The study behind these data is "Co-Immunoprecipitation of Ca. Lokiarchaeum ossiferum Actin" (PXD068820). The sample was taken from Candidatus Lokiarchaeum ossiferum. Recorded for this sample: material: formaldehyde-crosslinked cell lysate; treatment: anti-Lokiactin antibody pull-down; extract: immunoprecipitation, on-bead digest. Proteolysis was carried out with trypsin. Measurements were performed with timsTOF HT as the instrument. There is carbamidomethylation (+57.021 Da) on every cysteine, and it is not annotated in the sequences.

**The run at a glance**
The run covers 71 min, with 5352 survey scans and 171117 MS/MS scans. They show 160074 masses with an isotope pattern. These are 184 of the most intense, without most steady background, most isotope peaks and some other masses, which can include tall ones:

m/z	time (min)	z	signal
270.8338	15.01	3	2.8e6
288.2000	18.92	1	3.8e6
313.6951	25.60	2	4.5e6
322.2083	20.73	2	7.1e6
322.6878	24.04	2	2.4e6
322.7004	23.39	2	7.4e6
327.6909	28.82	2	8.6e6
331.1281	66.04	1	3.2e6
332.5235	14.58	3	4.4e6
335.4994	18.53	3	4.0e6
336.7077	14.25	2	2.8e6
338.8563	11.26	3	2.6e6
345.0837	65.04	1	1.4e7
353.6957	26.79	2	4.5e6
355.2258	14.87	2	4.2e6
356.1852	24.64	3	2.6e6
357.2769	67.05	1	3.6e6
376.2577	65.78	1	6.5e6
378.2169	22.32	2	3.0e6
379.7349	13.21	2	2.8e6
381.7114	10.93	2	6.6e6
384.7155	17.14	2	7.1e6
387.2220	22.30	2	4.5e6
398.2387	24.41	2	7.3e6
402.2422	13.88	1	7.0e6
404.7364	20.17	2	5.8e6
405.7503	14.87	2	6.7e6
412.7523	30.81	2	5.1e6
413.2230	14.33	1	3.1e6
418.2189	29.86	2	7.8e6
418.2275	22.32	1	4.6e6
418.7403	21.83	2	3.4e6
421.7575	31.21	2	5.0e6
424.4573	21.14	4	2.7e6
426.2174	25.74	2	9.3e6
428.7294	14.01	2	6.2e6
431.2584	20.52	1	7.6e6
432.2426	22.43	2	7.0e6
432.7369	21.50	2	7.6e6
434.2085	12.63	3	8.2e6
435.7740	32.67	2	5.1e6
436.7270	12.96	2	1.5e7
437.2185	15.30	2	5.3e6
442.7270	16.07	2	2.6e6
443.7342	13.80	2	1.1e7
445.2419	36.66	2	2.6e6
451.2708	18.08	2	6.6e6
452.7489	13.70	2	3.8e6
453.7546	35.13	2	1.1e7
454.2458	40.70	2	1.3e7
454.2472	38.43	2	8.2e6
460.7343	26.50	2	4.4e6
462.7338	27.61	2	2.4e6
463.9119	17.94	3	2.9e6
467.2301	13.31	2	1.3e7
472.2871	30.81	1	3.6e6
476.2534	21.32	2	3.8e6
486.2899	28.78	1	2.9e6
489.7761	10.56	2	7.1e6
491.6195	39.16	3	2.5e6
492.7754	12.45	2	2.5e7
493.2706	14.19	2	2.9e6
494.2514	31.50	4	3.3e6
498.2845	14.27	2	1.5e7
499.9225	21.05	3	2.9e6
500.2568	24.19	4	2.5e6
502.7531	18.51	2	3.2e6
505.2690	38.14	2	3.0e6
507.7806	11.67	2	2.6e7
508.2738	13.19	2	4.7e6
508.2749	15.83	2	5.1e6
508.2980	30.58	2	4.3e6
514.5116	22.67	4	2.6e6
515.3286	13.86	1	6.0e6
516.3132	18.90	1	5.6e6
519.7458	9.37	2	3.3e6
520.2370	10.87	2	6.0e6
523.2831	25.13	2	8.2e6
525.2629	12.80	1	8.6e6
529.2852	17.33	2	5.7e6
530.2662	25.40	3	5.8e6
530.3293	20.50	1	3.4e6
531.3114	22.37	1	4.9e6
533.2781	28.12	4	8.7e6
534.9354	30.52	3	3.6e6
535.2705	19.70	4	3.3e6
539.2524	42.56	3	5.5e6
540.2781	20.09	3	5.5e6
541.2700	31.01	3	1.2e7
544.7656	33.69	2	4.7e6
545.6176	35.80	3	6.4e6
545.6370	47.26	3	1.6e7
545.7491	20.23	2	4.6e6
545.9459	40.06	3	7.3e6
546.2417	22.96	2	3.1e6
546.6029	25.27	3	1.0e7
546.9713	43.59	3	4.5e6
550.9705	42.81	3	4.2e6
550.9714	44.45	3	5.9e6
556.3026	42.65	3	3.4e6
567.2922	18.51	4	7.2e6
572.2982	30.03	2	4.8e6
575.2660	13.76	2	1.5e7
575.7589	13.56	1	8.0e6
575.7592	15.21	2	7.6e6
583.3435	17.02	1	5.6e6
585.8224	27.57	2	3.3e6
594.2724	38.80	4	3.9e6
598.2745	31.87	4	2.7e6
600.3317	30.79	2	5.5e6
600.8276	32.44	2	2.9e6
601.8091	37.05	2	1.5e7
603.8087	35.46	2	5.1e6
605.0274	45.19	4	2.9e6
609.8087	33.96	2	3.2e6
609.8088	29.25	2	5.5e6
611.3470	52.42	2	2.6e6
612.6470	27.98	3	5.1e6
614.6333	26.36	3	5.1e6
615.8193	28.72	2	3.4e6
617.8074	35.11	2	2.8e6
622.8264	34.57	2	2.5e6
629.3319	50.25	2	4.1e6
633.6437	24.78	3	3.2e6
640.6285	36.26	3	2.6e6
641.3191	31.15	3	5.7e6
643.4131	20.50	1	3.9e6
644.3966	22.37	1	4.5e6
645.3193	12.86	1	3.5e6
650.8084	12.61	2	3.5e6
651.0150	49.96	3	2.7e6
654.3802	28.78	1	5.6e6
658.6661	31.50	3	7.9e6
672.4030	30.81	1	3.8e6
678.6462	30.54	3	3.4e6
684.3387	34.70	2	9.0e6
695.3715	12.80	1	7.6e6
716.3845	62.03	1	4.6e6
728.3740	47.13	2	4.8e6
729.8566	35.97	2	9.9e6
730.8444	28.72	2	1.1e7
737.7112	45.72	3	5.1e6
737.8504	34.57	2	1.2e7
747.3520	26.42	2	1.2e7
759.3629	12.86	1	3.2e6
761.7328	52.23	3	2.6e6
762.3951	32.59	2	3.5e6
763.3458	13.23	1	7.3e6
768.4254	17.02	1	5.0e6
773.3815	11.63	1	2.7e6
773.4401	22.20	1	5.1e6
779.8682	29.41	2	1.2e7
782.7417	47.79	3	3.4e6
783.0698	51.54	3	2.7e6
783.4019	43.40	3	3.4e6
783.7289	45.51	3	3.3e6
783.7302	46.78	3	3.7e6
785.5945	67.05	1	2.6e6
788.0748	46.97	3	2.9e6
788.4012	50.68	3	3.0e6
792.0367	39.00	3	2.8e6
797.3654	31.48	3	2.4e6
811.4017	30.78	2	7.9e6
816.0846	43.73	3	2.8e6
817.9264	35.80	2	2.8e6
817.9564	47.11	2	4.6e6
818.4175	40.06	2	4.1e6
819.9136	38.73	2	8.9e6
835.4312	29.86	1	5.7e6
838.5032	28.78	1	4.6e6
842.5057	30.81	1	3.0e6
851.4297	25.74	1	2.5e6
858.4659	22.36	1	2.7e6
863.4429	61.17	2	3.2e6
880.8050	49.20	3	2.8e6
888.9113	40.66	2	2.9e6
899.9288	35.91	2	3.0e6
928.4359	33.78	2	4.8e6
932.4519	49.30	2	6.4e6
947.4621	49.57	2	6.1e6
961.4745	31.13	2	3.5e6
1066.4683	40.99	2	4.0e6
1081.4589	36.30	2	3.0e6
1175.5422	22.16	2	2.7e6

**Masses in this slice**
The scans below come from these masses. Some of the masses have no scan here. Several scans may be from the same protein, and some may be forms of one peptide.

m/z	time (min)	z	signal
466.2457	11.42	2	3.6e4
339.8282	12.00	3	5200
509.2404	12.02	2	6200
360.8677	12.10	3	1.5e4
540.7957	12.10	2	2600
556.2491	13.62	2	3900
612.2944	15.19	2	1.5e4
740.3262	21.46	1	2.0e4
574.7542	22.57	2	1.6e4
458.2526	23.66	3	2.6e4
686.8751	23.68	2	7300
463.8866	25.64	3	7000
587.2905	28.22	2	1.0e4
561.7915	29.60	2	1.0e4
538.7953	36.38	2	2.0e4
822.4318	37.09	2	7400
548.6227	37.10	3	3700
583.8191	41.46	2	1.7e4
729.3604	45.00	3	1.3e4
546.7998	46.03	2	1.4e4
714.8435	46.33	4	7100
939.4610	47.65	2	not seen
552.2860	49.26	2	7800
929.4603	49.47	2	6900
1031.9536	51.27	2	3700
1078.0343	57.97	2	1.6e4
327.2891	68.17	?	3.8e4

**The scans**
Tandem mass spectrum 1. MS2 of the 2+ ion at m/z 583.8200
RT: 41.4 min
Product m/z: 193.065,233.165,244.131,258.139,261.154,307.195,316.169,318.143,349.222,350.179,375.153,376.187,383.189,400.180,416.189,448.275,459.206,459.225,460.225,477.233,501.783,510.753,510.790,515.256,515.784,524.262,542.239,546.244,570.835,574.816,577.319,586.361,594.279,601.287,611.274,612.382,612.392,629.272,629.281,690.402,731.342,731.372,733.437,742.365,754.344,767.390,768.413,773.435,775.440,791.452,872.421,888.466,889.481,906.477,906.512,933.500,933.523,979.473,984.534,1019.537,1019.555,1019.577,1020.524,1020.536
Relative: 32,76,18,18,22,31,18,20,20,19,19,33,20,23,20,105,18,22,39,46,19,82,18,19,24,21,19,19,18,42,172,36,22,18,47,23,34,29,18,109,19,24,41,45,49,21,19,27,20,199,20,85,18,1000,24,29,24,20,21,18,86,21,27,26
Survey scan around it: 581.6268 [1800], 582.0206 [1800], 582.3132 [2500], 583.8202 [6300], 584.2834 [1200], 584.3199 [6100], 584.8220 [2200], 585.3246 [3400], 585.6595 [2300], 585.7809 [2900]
Likeliest peptide: FIDTIESTIK (very high, 99%)
From: Tetratricopeptide repeat protein (NEF87_004034, A0ABY6HYW2)
Peak identities: 448.28: y(4), 577.32: y(5), 690.40: y(6), 791.45: y(7), 906.48: y(8), 1019.56: y(9), 376.19: b(3), 477.23: b(4), 1020.52: b(9), 773.44: y(7)-H2O, 888.47: y(8)-H2O, 459.23: b(4)-H2O, 233.17: a(2), 574.82: prec-H2O++, 459.21: internal-DTIE

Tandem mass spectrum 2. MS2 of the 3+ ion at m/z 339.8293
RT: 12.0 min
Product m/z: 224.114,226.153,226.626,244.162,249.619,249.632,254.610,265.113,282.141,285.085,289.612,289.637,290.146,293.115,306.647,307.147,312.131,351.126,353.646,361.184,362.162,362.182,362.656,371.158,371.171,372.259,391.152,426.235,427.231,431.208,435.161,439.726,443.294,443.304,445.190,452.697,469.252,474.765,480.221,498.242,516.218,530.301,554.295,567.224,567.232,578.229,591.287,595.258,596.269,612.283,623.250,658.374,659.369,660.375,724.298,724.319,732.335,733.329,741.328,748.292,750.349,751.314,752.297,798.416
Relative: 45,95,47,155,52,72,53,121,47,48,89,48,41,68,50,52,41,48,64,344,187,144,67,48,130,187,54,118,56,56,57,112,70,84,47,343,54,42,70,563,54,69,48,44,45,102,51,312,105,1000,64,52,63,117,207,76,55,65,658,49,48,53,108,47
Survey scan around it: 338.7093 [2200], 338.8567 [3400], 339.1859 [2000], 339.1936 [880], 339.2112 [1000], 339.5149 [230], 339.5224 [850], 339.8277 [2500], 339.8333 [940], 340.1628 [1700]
Likeliest peptide: LYENHADR (very high, 99%)
From: Tetratricopeptide repeat protein (NEF87_004034, A0ABY6HYW2)
Peak identities: 290.15: y(2), 361.18: y(3), 498.24: y(4), 612.28: y(5), 306.65: y(5)++, 741.33: y(6), 371.17: y(6)++, 452.70: y(7)++, 595.26: y(5)-NH3, 724.30: y(6)-NH3, 362.16: y(6)-H2O++, 362.66: y(6)-NH3++, 293.12: internal-YE

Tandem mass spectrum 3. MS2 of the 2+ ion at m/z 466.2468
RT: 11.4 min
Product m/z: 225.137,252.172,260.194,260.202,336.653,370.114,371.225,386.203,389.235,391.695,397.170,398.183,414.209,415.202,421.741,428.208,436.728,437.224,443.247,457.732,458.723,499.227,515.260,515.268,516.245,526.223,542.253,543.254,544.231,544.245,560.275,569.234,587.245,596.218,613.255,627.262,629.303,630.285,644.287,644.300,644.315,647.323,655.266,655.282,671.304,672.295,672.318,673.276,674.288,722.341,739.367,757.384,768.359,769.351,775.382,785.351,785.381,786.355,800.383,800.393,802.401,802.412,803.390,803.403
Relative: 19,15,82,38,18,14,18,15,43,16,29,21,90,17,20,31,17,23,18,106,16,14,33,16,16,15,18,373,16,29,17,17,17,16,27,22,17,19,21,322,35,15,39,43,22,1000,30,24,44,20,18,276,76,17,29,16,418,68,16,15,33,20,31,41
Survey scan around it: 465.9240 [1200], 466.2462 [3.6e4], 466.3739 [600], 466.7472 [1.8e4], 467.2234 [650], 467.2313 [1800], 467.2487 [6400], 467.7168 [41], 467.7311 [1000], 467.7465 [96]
Likeliest peptide: RQEEELK (very high, 99%)
From: Tetratricopeptide repeat protein (NEF87_004034, A0ABY6HYW2)
Peak identities: 260.19: y(2), 389.24: y(3), 647.32: y(5), 775.38: y(6), 414.21: b(3), 543.25: b(4), 672.30: b(5), 336.65: b(5)++, 785.38: b(6), 371.23: y(3)-H2O, 629.30: y(5)-H2O, 757.38: y(6)-H2O, 526.22: b(4)-NH3, 655.27: b(5)-NH3, 768.36: b(6)-NH3, 515.26: a(4), 644.30: a(5), 457.73: prec-NH3++

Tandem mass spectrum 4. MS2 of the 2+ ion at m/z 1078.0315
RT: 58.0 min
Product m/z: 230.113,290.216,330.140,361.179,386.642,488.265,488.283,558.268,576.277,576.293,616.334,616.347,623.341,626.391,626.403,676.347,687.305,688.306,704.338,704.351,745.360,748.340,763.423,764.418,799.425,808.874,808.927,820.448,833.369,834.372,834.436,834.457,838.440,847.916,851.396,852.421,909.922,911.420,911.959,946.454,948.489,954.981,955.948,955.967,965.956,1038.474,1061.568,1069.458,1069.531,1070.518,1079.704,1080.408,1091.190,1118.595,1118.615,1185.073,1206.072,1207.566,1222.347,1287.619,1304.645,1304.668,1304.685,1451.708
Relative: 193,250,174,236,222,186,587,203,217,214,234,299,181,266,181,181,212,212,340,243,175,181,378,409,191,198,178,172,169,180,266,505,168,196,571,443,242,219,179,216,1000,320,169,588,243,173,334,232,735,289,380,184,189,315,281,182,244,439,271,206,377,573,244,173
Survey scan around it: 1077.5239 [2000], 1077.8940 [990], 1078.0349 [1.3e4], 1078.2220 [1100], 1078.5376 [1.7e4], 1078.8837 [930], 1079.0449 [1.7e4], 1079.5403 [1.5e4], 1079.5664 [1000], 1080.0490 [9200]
Likeliest peptide: FVSQNQFGEGLNAFQEALR (very high, 99%)
From: Tetratricopeptide repeat protein (NEF87_004034, A0ABY6HYW2)
Peak identities: 488.28: y(4), 616.35: y(5), 763.42: y(6), 834.46: y(7), 948.49: y(8), 1061.57: y(9), 1118.60: y(10), 1304.67: y(12), 1451.71: y(13), 954.98: y(17)++, 576.28: b(5), 704.34: b(6), 851.40: b(7), 1207.57: b(11), 1287.62: y(12)-NH3, 946.45: y(17)-NH3++, 558.27: b(5)-H2O, 687.31: b(6)-NH3, 834.37: b(7)-NH3, 1069.53: prec-NH3++, 330.14: internal-SQN

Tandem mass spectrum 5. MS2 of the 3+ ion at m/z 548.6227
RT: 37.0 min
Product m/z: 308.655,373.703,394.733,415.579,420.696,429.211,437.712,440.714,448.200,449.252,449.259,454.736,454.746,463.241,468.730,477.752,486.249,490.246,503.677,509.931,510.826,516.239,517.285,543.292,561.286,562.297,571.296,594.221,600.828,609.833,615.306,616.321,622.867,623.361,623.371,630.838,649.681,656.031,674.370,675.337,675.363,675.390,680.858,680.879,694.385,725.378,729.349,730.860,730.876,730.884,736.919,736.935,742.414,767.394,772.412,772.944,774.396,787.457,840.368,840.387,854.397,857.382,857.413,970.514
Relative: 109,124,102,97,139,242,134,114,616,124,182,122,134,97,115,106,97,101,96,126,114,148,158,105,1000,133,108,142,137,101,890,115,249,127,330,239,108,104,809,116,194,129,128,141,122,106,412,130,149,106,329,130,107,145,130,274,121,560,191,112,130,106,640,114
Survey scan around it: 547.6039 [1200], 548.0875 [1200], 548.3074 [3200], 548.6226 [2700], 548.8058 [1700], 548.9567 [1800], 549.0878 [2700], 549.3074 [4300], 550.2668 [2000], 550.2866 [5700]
Likeliest peptide: TREEVNQLIIDADK (very high, 99%)
From: Tetratricopeptide repeat protein (NEF87_004034, A0ABY6HYW2)
Peak identities: 448.20: y(4), 561.29: y(5), 674.37: y(6), 787.46: y(7), 516.24: b(4), 615.31: b(5), 729.35: b(6), 857.41: b(7), 429.21: b(7)++, 449.25: y(8)-H2O++, 840.39: b(7)-NH3, 420.70: b(7)-NH3++

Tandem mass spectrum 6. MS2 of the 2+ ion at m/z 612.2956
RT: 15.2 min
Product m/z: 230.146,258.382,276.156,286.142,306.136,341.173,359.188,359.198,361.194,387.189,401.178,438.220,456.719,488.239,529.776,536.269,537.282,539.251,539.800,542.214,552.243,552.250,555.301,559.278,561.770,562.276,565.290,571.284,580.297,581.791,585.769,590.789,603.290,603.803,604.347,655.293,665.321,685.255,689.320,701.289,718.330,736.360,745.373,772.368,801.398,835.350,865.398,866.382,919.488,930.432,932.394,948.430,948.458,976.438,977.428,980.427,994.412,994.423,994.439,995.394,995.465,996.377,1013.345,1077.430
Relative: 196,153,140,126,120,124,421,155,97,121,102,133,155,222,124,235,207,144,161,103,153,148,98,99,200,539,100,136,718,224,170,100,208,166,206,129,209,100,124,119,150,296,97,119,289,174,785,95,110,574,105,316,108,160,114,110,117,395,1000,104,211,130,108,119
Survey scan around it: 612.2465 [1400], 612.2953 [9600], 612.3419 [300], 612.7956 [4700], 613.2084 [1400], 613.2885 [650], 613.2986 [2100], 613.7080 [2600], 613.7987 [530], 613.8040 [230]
Likeliest peptide: TKEEAEM[Oxidation]LEK (very high, 99%)
From: Tetratricopeptide repeat protein (NEF87_004034, A0ABY6HYW2)
Peak identities: 276.16: y(2), 536.27: y(4), 665.32: y(5), 736.36: y(6), 865.40: y(7), 994.44: y(8), 561.77: y(9)++, 230.15: b(2), 359.19: b(3), 488.24: b(4), 559.28: b(5), 835.35: b(7), 948.43: b(8), 539.25: b(9)++, 718.33: y(6)-H2O, 801.40: y(7)-CH4SO, 976.44: y(8)-H2O, 977.43: y(8)-NH3, 930.43: b(8)-H2O, 580.30: prec-CH4SO++, 603.29: prec-H2O++, 387.19: internal-KEE

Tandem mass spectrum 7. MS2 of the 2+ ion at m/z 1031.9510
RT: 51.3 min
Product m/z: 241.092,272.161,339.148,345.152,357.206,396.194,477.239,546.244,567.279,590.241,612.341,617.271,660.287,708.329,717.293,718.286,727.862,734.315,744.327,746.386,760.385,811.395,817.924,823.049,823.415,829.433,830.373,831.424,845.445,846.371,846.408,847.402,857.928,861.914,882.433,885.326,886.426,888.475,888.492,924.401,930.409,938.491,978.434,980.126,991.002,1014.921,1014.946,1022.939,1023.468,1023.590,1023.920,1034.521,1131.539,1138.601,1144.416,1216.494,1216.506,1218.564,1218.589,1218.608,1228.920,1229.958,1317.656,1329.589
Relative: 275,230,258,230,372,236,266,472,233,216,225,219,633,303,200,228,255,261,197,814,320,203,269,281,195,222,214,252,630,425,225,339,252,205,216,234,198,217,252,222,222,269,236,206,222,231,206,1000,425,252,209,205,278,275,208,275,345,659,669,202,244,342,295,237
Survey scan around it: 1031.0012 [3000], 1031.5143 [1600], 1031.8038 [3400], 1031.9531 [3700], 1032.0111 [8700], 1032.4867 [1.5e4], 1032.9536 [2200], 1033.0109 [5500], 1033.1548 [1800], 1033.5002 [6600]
Likeliest peptide: QSFENQLSDEMYDEISK (low, 60%)
From: Tetratricopeptide repeat protein (NEF87_004034, A0ABY6HYW2), if the peptide is right
Peak identities: 1216.51: y(10), 1329.59: y(11), 924.40: y(15)++, 734.32: b(6), 847.40: b(7), 345.15: b(3)-H2O, 717.29: b(6)-NH3, 830.37: b(7)-NH3, 1022.94: prec-H2O++

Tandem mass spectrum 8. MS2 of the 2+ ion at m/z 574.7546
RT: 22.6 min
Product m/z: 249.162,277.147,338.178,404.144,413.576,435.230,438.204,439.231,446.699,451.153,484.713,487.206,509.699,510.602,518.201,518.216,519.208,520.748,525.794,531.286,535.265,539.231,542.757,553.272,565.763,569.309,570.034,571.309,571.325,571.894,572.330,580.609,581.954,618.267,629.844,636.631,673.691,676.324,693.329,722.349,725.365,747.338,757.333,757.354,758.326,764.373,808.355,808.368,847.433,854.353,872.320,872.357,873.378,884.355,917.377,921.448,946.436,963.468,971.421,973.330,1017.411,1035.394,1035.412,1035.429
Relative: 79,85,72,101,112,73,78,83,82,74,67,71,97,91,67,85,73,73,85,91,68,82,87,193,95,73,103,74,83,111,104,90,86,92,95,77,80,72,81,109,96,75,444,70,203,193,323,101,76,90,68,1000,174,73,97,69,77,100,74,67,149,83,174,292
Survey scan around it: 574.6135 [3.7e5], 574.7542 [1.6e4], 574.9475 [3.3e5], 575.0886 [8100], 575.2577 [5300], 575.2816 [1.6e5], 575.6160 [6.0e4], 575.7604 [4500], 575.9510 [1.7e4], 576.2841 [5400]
Likeliest peptide: LYDGM[Oxidation]NTYR (very high, 99%)
From: Tetratricopeptide repeat protein (NEF87_004034, A0ABY6HYW2)
Peak identities: 338.18: y(2), 439.23: y(3), 553.27: y(4), 757.33: y(6), 872.36: y(7), 1035.41: y(8), 518.22: y(8)++, 535.27: y(4)-H2O, 693.33: y(6)-CH4SO, 808.36: y(7)-CH4SO, 854.35: y(7)-H2O, 971.42: y(8)-CH4SO, 1017.41: y(8)-H2O, 509.70: y(8)-NH3++, 249.16: a(2), 542.76: prec-CH4SO++

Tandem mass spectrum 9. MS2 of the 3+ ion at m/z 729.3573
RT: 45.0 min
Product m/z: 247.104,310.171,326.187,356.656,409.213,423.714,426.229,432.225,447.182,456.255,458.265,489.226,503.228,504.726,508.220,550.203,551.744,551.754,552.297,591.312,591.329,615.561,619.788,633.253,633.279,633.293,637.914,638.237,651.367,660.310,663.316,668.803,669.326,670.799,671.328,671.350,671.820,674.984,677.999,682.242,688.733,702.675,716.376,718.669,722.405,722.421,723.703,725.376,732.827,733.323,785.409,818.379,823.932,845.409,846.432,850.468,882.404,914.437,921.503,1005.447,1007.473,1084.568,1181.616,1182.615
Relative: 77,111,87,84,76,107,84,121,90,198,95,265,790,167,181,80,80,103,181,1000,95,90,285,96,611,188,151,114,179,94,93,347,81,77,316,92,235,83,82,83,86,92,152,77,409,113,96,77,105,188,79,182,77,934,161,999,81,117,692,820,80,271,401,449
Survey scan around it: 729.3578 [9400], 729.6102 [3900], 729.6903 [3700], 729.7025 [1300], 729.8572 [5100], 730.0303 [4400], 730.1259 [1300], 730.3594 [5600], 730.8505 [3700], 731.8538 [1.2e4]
Likeliest peptide: ADRIPYECPYAQAVEIYK (very high, 99%)
From: Tetratricopeptide repeat protein (NEF87_004034, A0ABY6HYW2)
Peak identities: 310.17: y(2), 552.30: y(4), 651.37: y(5), 326.19: y(5)++, 722.41: y(6), 850.47: y(7), 921.50: y(8), 1084.57: y(9), 1181.62: y(10), 591.31: y(10)++, 671.33: y(11)++, 456.26: b(4), 716.38: b(6), 845.41: b(7), 1005.45: b(8), 503.23: b(8)++, 551.75: b(9)++, 633.28: b(10)++, 668.80: b(11)++, 732.83: b(12)++, 882.40: b(15)++, 1182.62: y(10) isotope

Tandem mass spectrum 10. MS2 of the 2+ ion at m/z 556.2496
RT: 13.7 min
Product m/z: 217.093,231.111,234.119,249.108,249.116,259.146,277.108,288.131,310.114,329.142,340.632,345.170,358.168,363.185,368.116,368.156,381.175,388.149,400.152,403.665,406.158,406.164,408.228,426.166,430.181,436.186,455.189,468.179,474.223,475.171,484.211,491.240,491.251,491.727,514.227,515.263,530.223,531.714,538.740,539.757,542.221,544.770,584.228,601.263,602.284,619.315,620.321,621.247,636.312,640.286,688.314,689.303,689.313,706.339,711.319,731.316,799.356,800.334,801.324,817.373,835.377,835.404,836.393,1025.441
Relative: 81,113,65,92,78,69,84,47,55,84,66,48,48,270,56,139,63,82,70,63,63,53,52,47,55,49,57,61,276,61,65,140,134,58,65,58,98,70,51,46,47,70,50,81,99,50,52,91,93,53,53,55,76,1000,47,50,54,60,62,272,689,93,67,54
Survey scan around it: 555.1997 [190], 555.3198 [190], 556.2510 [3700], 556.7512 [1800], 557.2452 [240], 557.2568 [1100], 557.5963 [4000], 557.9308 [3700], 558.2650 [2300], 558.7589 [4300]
Likeliest peptide: EFESQQSEK (very high, 99%)
From: Tetratricopeptide repeat protein (NEF87_004034, A0ABY6HYW2)
Peak identities: 363.19: y(3), 491.25: y(4), 619.32: y(5), 706.34: y(6), 835.38: y(7), 491.73: y(8)++, 406.16: b(3), 621.25: b(5), 345.17: y(3)-H2O, 474.22: y(4)-NH3, 602.28: y(5)-NH3, 688.31: y(6)-H2O, 689.31: y(6)-NH3, 817.37: y(7)-H2O, 388.15: b(3)-H2O

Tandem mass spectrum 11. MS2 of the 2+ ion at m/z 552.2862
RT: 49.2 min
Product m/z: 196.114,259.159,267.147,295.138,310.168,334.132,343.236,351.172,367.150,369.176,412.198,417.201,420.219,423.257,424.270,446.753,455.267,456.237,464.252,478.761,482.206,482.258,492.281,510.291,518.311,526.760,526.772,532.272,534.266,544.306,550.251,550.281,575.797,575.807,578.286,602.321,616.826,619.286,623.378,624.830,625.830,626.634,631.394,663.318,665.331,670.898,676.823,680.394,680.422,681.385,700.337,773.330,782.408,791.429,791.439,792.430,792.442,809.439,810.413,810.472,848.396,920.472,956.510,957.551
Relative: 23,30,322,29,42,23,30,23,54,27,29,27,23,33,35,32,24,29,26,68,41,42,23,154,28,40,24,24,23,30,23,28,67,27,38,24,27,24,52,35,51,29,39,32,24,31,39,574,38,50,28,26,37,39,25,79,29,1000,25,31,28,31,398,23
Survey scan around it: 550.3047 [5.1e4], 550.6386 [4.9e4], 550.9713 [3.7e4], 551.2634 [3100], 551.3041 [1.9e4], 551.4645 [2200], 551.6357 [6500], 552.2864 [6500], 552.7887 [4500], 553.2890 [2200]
Likeliest peptide: FFEGISLYK (high, 90%)
From: Tetratricopeptide repeat protein (NEF87_004034, A0ABY6HYW2)
Peak identities: 423.26: y(3), 510.29: y(4), 623.38: y(5), 680.39: y(6), 809.44: y(7), 956.51: y(8), 478.76: y(8)++, 492.28: y(4)-H2O, 791.43: y(7)-H2O, 663.32: b(6)-H2O, 267.15: a(2)

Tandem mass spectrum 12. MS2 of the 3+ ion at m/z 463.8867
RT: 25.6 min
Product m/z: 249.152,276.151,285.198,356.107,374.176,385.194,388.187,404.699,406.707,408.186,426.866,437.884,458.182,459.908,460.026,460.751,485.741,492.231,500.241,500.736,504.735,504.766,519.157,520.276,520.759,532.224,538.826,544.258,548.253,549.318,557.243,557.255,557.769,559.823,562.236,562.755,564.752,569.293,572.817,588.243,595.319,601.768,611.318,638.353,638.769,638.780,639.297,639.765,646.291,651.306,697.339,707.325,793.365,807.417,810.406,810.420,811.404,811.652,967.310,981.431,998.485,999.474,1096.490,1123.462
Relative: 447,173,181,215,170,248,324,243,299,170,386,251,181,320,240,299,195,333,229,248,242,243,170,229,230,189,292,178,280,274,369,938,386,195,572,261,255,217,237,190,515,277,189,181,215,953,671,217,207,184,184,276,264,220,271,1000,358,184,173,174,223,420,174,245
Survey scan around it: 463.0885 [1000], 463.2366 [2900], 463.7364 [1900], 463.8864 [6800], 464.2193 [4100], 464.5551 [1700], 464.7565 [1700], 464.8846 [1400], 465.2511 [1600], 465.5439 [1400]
Likeliest peptide: LYDGMNTYREK (very high, 99%)
From: Tetratricopeptide repeat protein (NEF87_004034, A0ABY6HYW2)
Peak identities: 276.15: y(2), 595.32: y(4), 810.41: y(6), 998.49: y(8), 557.26: y(9)++, 638.78: y(10)++, 981.43: y(8)-NH3, 548.25: y(9)-H2O++, 374.18: b(3)-H2O, 562.24: b(5)-H2O, 1096.49: b(9)-H2O

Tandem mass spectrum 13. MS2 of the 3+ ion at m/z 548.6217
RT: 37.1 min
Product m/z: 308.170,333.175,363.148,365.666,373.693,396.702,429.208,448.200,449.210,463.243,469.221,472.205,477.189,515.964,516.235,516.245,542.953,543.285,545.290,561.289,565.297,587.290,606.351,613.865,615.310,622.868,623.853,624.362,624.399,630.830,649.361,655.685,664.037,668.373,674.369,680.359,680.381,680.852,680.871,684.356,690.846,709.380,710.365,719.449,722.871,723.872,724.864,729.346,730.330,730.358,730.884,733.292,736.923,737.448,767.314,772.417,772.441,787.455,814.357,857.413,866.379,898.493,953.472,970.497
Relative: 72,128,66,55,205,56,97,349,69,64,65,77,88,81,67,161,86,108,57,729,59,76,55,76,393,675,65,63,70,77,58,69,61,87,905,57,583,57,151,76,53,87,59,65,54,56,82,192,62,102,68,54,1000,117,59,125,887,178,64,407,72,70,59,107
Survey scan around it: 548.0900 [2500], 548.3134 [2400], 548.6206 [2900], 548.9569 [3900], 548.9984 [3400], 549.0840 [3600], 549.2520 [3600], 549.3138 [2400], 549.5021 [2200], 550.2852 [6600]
Same precursor as scan 5 and at about the same time. Recurring here: scan 5's b(5), b(6), b(7), b(7)++, y(4), y(5), y(6) and y(7).
Likeliest peptide: TREEVNQLIIDADK (very high, 99%)
From: Tetratricopeptide repeat protein (NEF87_004034, A0ABY6HYW2)
Peak identities: 333.18: y(3), 448.20: y(4), 561.29: y(5), 674.37: y(6), 787.46: y(7), 516.25: b(4), 615.31: b(5), 729.35: b(6), 857.41: b(7), 429.21: b(7)++, 970.50: b(8), 543.29: y(5)-H2O, 898.49: y(8)-NH3, 953.47: b(8)-NH3, 542.95: prec-NH3+++, 472.21: internal-EEVN

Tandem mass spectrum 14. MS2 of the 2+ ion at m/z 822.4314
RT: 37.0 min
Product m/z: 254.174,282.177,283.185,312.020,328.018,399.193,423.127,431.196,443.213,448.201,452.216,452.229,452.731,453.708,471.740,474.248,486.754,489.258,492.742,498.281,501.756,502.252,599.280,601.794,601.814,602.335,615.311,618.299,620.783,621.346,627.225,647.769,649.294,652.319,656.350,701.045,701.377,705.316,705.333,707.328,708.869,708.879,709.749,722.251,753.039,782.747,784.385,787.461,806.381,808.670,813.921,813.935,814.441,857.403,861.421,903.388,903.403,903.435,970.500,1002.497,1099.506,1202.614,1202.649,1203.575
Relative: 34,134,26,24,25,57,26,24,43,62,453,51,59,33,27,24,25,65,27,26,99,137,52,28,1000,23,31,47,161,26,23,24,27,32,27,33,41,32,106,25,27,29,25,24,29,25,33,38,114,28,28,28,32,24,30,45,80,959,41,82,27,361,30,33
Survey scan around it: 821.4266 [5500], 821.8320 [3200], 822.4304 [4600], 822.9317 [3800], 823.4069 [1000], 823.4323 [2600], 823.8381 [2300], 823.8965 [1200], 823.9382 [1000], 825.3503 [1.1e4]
The same neutral mass as scan 5, at another charge and at about the same time. Recurring here: scan 5's b(5), b(7), y(4) and y(7).
Likeliest peptide: TREEVNQLIIDADK (high, 90%)
From: Tetratricopeptide repeat protein (NEF87_004034, A0ABY6HYW2)
Peak identities: 448.20: y(4), 787.46: y(7), 615.31: b(5), 857.40: b(7), 970.50: b(8), 656.35: b(11)++, 813.92: prec-NH3++

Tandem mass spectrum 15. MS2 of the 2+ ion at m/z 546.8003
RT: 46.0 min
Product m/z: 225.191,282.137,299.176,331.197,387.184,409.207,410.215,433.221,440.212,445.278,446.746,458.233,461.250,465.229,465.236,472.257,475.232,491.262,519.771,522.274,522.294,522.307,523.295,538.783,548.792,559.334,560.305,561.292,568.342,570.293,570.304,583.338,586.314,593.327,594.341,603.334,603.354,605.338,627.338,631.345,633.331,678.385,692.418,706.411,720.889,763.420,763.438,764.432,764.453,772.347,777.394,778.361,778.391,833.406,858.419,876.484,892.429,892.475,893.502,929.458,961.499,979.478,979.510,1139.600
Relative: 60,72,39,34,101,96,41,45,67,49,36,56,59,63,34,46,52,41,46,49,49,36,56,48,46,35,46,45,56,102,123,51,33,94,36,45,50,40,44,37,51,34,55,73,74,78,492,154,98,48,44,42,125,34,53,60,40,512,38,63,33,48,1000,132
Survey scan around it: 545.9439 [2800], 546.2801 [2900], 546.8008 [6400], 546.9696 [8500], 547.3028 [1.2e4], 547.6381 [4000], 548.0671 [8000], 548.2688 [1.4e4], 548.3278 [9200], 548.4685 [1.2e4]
Likeliest peptide: ISEGLALFDK (very high, 99%)
From: Tetratricopeptide repeat protein (NEF87_004034, A0ABY6HYW2)
Peak identities: 409.21: y(3), 522.29: y(4), 593.33: y(5), 706.41: y(6), 763.44: y(7), 892.48: y(8), 446.75: y(8)++, 979.51: y(9), 387.18: b(4), 961.50: y(9)-H2O, 445.28: internal-LALF

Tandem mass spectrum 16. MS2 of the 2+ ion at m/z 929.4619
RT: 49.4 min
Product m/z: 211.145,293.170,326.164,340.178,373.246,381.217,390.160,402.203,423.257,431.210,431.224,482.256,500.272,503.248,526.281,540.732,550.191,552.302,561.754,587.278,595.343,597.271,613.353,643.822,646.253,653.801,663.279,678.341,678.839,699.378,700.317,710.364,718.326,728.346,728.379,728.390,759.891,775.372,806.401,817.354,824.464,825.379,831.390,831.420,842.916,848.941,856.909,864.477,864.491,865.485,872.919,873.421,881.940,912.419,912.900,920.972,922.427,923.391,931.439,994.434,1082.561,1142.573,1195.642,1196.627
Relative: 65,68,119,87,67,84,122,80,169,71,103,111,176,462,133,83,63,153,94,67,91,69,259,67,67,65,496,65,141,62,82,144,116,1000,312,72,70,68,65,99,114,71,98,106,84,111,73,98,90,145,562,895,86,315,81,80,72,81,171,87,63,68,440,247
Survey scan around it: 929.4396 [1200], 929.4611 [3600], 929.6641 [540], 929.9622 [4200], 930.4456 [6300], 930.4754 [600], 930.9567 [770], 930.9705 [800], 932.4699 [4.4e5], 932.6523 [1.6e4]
Likeliest peptide: IPYECPYAQAIEIYK (very high, 99%)
From: Tetratricopeptide repeat protein (NEF87_004034, A0ABY6HYW2)
Peak identities: 423.26: y(3), 552.30: y(4), 864.48: y(7), 1195.64: y(10), 678.34: y(11)++, 872.92: y(14)++, 211.15: b(2), 503.25: b(4), 663.28: b(5), 923.39: b(7), 994.43: b(8), 873.42: y(14)++ isotope

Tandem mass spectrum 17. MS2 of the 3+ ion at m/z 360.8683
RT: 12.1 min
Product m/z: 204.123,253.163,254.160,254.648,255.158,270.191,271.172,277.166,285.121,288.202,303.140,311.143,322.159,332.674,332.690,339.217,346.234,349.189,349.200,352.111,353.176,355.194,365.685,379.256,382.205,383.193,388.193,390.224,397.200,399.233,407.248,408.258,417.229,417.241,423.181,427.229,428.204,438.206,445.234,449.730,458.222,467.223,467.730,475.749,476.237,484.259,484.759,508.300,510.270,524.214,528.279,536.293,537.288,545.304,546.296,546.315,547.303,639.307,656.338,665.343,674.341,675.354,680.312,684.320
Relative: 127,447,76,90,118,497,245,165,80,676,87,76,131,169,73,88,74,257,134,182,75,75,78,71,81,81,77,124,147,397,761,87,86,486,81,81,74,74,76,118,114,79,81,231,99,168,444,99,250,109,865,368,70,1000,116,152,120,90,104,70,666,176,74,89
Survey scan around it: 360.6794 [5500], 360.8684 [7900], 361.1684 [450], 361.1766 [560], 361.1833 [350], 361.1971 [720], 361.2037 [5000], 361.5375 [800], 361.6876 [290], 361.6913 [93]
Likeliest peptide: LRHEQELR (very high, 99%)
From: Tetratricopeptide repeat protein (NEF87_004034, A0ABY6HYW2)
Peak identities: 288.20: y(2), 417.24: y(3), 545.30: y(4), 674.34: y(5), 484.26: y(7)++, 270.19: b(2), 407.25: b(3), 536.29: b(4), 332.67: b(5)++, 397.20: b(6)++, 271.17: y(2)-NH3, 399.23: y(3)-H2O, 528.28: y(4)-NH3, 656.34: y(5)-H2O, 475.75: y(7)-NH3++, 253.16: b(2)-NH3, 390.22: b(3)-NH3, 388.19: b(6)-H2O++, 445.23: b(7)-NH3++, 379.26: a(3), 508.30: a(4), 355.19: prec-NH3+++

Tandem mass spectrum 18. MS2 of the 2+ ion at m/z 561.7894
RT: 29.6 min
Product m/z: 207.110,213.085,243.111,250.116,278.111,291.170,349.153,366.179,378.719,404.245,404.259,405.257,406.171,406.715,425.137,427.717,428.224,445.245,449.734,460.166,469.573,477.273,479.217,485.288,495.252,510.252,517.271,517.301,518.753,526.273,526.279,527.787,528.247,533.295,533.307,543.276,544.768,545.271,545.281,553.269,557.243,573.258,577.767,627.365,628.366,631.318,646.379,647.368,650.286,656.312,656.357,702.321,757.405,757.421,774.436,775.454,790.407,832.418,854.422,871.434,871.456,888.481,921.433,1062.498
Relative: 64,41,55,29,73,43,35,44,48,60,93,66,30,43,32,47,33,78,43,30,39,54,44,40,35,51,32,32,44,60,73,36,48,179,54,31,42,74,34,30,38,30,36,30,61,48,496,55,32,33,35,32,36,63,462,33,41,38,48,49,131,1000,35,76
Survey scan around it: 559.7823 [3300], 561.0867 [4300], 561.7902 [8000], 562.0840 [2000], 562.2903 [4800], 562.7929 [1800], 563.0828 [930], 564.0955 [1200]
Likeliest peptide: AYNQLEIGSK (very high, 99%)
From: Tetratricopeptide repeat protein (NEF87_004034, A0ABY6HYW2)
Peak identities: 291.17: y(3), 404.25: y(4), 533.30: y(5), 646.38: y(6), 774.44: y(7), 888.48: y(8), 526.27: y(9)++, 349.15: b(3), 832.42: b(7), 628.37: y(6)-H2O, 757.41: y(7)-NH3, 378.72: y(7)-H2O++, 871.46: y(8)-NH3, 517.27: y(9)-H2O++, 573.26: b(5)-NH3, 702.32: b(6)-NH3, 871.43: b(8)-H2O, 207.11: a(2), 243.11: internal-NQ, 406.17: internal-YNQ

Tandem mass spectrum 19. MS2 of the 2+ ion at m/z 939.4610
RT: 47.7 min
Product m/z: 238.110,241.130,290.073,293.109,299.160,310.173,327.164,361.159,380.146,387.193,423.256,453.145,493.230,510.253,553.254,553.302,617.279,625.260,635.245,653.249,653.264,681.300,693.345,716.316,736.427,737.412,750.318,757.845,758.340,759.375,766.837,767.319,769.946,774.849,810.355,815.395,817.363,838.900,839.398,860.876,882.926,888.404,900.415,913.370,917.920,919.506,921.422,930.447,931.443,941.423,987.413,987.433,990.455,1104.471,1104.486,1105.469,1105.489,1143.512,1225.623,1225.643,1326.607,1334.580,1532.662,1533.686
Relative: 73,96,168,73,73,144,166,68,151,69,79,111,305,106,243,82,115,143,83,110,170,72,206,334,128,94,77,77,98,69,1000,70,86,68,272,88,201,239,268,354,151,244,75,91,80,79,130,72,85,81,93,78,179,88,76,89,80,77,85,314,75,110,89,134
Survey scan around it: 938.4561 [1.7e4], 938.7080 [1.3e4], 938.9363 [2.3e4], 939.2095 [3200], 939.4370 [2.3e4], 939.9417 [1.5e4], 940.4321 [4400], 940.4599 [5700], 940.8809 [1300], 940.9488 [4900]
Likeliest peptide: ISYECPYTQAIEIYK (very high, 99%)
From: Tetratricopeptide repeat protein (NEF87_004034, A0ABY6HYW2)
Peak identities: 310.17: y(2), 423.26: y(3), 736.43: y(6), 1225.64: y(10), 693.35: y(11)++, 839.40: y(13)++, 882.93: y(14)++, 493.23: b(4), 653.26: b(5), 750.32: b(6), 913.37: b(7), 1326.61: b(11), 635.25: b(5)-H2O, 930.45: prec-H2O++, 380.15: internal-SYE, 453.15: internal-YEC

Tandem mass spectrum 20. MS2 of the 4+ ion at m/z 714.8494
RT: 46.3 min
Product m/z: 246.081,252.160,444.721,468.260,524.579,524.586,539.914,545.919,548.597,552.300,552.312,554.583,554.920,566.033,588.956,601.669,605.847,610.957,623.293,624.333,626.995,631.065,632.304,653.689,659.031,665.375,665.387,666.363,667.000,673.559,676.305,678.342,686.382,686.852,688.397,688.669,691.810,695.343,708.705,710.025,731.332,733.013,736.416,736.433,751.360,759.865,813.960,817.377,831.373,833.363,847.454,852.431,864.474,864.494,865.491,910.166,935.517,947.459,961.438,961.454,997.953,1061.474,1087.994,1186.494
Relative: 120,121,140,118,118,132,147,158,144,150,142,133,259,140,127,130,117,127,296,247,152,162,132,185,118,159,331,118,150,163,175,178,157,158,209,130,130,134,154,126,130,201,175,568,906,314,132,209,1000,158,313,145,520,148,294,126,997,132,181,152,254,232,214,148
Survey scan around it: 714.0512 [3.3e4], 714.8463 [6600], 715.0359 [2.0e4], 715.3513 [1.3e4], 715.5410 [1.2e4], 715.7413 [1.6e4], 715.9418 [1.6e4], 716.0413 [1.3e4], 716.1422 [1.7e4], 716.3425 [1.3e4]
Against scan 16, the neutral mass is about 998.46 Da heavier. The peaks in common include that scan's y(4), y(7) and y(11)++.
Likeliest peptide: LYENHADRIPYECPYAQAIEIYK (high, 90%)
From: Tetratricopeptide repeat protein (NEF87_004034, A0ABY6HYW2)
Peak identities: 552.30: y(4), 665.39: y(5), 736.42: y(6), 864.47: y(7), 935.52: y(8), 468.26: y(8)++, 678.34: y(11)++, 751.36: b(12)++, 831.37: b(13)++, 554.58: b(13)+++, 961.44: b(15)++, 731.33: b(18)+++, 847.45: y(7)-NH3, 1087.99: b(18)-NH3++, 554.92: b(13)+++ isotope

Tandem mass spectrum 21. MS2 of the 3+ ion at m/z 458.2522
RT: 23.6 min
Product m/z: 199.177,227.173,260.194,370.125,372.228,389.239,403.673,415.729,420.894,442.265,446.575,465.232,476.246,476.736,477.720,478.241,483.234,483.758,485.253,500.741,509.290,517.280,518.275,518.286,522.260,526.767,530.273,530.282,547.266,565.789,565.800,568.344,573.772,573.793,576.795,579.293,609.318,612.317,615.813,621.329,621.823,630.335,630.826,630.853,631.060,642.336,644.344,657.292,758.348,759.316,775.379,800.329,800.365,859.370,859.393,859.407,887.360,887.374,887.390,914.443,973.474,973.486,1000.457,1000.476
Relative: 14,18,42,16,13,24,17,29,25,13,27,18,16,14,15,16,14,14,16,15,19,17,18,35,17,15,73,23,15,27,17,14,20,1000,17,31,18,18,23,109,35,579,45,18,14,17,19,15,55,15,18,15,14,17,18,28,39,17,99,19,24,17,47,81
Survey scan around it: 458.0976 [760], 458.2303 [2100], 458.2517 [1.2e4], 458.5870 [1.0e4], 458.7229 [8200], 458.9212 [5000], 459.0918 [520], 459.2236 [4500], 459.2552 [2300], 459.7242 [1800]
Against scan 3, this peptide measures about 441.26 Da heavier. The peaks in common include scan 3's y(2), y(3) and y(6).
Likeliest peptide: LLSQRQEEELK (very high, 99%)
From: Tetratricopeptide repeat protein (NEF87_004034, A0ABY6HYW2)
Peak identities: 260.19: y(2), 389.24: y(3), 518.29: y(4), 775.38: y(6), 530.27: y(8)++, 573.79: y(9)++, 630.34: y(10)++, 227.17: b(2), 442.27: b(4), 758.35: y(6)-NH3, 914.44: y(7)-NH3, 621.33: y(10)-H2O++, 621.82: y(10)-NH3++, 483.76: b(8)-H2O++, 199.18: a(2)

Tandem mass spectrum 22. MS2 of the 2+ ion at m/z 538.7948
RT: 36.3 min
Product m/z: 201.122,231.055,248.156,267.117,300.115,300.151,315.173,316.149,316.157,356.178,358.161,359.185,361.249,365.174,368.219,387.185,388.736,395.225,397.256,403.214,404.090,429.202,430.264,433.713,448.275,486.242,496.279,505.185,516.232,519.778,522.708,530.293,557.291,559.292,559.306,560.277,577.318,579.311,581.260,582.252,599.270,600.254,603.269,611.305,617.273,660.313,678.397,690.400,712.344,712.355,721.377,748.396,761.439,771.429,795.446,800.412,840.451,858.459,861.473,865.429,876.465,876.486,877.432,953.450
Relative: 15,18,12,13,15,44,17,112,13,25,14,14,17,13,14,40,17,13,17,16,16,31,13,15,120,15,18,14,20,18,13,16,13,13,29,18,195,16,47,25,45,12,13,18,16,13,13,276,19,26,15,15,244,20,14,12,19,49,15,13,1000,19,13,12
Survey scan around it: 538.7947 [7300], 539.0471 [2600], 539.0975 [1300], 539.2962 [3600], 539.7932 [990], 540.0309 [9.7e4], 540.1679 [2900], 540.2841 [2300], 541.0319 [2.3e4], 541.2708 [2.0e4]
Likeliest peptide: SIDAIESTIK (very high, 99%)
From: Tetratricopeptide repeat protein (NEF87_004034, A0ABY6HYW2)
Peak identities: 448.28: y(4), 577.32: y(5), 690.40: y(6), 761.44: y(7), 876.47: y(8), 201.12: b(2), 316.15: b(3), 387.19: b(4), 430.26: y(4)-H2O, 559.31: y(5)-H2O, 858.46: y(8)-H2O, 611.31: b(6)-H2O

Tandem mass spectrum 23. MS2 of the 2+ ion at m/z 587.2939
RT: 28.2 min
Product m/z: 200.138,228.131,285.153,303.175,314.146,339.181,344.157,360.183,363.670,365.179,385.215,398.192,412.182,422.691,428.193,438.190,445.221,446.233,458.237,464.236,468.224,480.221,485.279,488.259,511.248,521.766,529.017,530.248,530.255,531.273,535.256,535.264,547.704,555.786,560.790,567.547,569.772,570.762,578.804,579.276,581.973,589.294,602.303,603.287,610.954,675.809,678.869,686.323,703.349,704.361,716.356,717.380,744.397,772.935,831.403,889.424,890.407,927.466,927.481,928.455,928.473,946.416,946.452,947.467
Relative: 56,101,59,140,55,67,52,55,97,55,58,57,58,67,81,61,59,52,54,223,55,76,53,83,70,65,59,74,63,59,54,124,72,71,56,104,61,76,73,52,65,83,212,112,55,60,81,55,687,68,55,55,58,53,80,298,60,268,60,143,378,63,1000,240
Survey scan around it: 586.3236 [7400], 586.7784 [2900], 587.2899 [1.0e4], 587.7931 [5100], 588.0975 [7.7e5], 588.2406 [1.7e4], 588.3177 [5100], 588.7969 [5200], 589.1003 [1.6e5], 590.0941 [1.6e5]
Likeliest peptide: NLGWTNQANR (very high, 99%)
From: Tetratricopeptide repeat protein (NEF87_004034, A0ABY6HYW2)
Peak identities: 488.26: y(4), 602.30: y(5), 703.35: y(6), 889.42: y(7), 445.22: y(7)++, 946.45: y(8), 228.13: b(2), 285.15: b(3), 686.32: b(6), 928.46: y(8)-H2O, 521.77: y(9)-NH3++, 200.14: a(2), 314.15: internal-NQA, 344.16: internal-TNQ, 458.24: internal-LGWT

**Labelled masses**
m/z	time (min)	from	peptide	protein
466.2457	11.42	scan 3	RQEEELK	Tetratricopeptide repeat protein (A0ABY6HYW2)
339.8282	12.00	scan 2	LYENHADR	Tetratricopeptide repeat protein (A0ABY6HYW2)
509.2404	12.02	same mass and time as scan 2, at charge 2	LYENHADR	Tetratricopeptide repeat protein (A0ABY6HYW2)
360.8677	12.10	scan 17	LRHEQELR	Tetratricopeptide repeat protein (A0ABY6HYW2)
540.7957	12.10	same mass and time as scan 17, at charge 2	LRHEQELR	Tetratricopeptide repeat protein (A0ABY6HYW2)
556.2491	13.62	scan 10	EFESQQSEK	Tetratricopeptide repeat protein (A0ABY6HYW2)
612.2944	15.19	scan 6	TKEEAEM[Oxidation]LEK	Tetratricopeptide repeat protein (A0ABY6HYW2)
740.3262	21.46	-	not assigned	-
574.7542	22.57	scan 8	LYDGM[Oxidation]NTYR	Tetratricopeptide repeat protein (A0ABY6HYW2)
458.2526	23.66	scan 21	LLSQRQEEELK	Tetratricopeptide repeat protein (A0ABY6HYW2)
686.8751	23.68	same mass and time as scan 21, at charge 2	LLSQRQEEELK	Tetratricopeptide repeat protein (A0ABY6HYW2)
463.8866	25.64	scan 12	LYDGMNTYREK	Tetratricopeptide repeat protein (A0ABY6HYW2)
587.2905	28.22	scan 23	NLGWTNQANR	Tetratricopeptide repeat protein (A0ABY6HYW2)
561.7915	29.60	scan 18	AYNQLEIGSK	Tetratricopeptide repeat protein (A0ABY6HYW2)
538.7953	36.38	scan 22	SIDAIESTIK	Tetratricopeptide repeat protein (A0ABY6HYW2)
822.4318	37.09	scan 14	TREEVNQLIIDADK	Tetratricopeptide repeat protein (A0ABY6HYW2)
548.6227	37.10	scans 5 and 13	TREEVNQLIIDADK	Tetratricopeptide repeat protein (A0ABY6HYW2)
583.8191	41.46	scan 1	FIDTIESTIK	Tetratricopeptide repeat protein (A0ABY6HYW2)
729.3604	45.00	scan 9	ADRIPYECPYAQAVEIYK	Tetratricopeptide repeat protein (A0ABY6HYW2)
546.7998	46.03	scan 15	ISEGLALFDK	Tetratricopeptide repeat protein (A0ABY6HYW2)
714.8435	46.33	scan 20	LYENHADRIPYECPYAQAIEIYK	Tetratricopeptide repeat protein (A0ABY6HYW2)
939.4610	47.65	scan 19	ISYECPYTQAIEIYK	Tetratricopeptide repeat protein (A0ABY6HYW2)
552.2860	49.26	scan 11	FFEGISLYK	Tetratricopeptide repeat protein (A0ABY6HYW2)
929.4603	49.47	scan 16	IPYECPYAQAIEIYK	Tetratricopeptide repeat protein (A0ABY6HYW2)
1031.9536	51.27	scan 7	QSFENQLSDEMYDEISK (uncertain)	Tetratricopeptide repeat protein (A0ABY6HYW2), if the peptide is right
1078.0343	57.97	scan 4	FVSQNQFGEGLNAFQEALR	Tetratricopeptide repeat protein (A0ABY6HYW2)
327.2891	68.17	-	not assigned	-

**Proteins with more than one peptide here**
- Scans 1, 2, 3, 4, 5, 6, 8, 9, 10, 11, 12, 13, 14, 15, 16, 17, 18, 19, 20, 21, 22 and 23: 20 peptides of Tetratricopeptide repeat protein (NEF87_004034, A0ABY6HYW2). These scans cover residues 4-17, 24-33, 115-152, 286-304, 353-359, 391-405, 423-433, 451-460, 500-509, 515-532, 603-613, 1008-1040, 1153-1167 and 1239-1246 of its 2274 residues. Scan 7 may belong here too.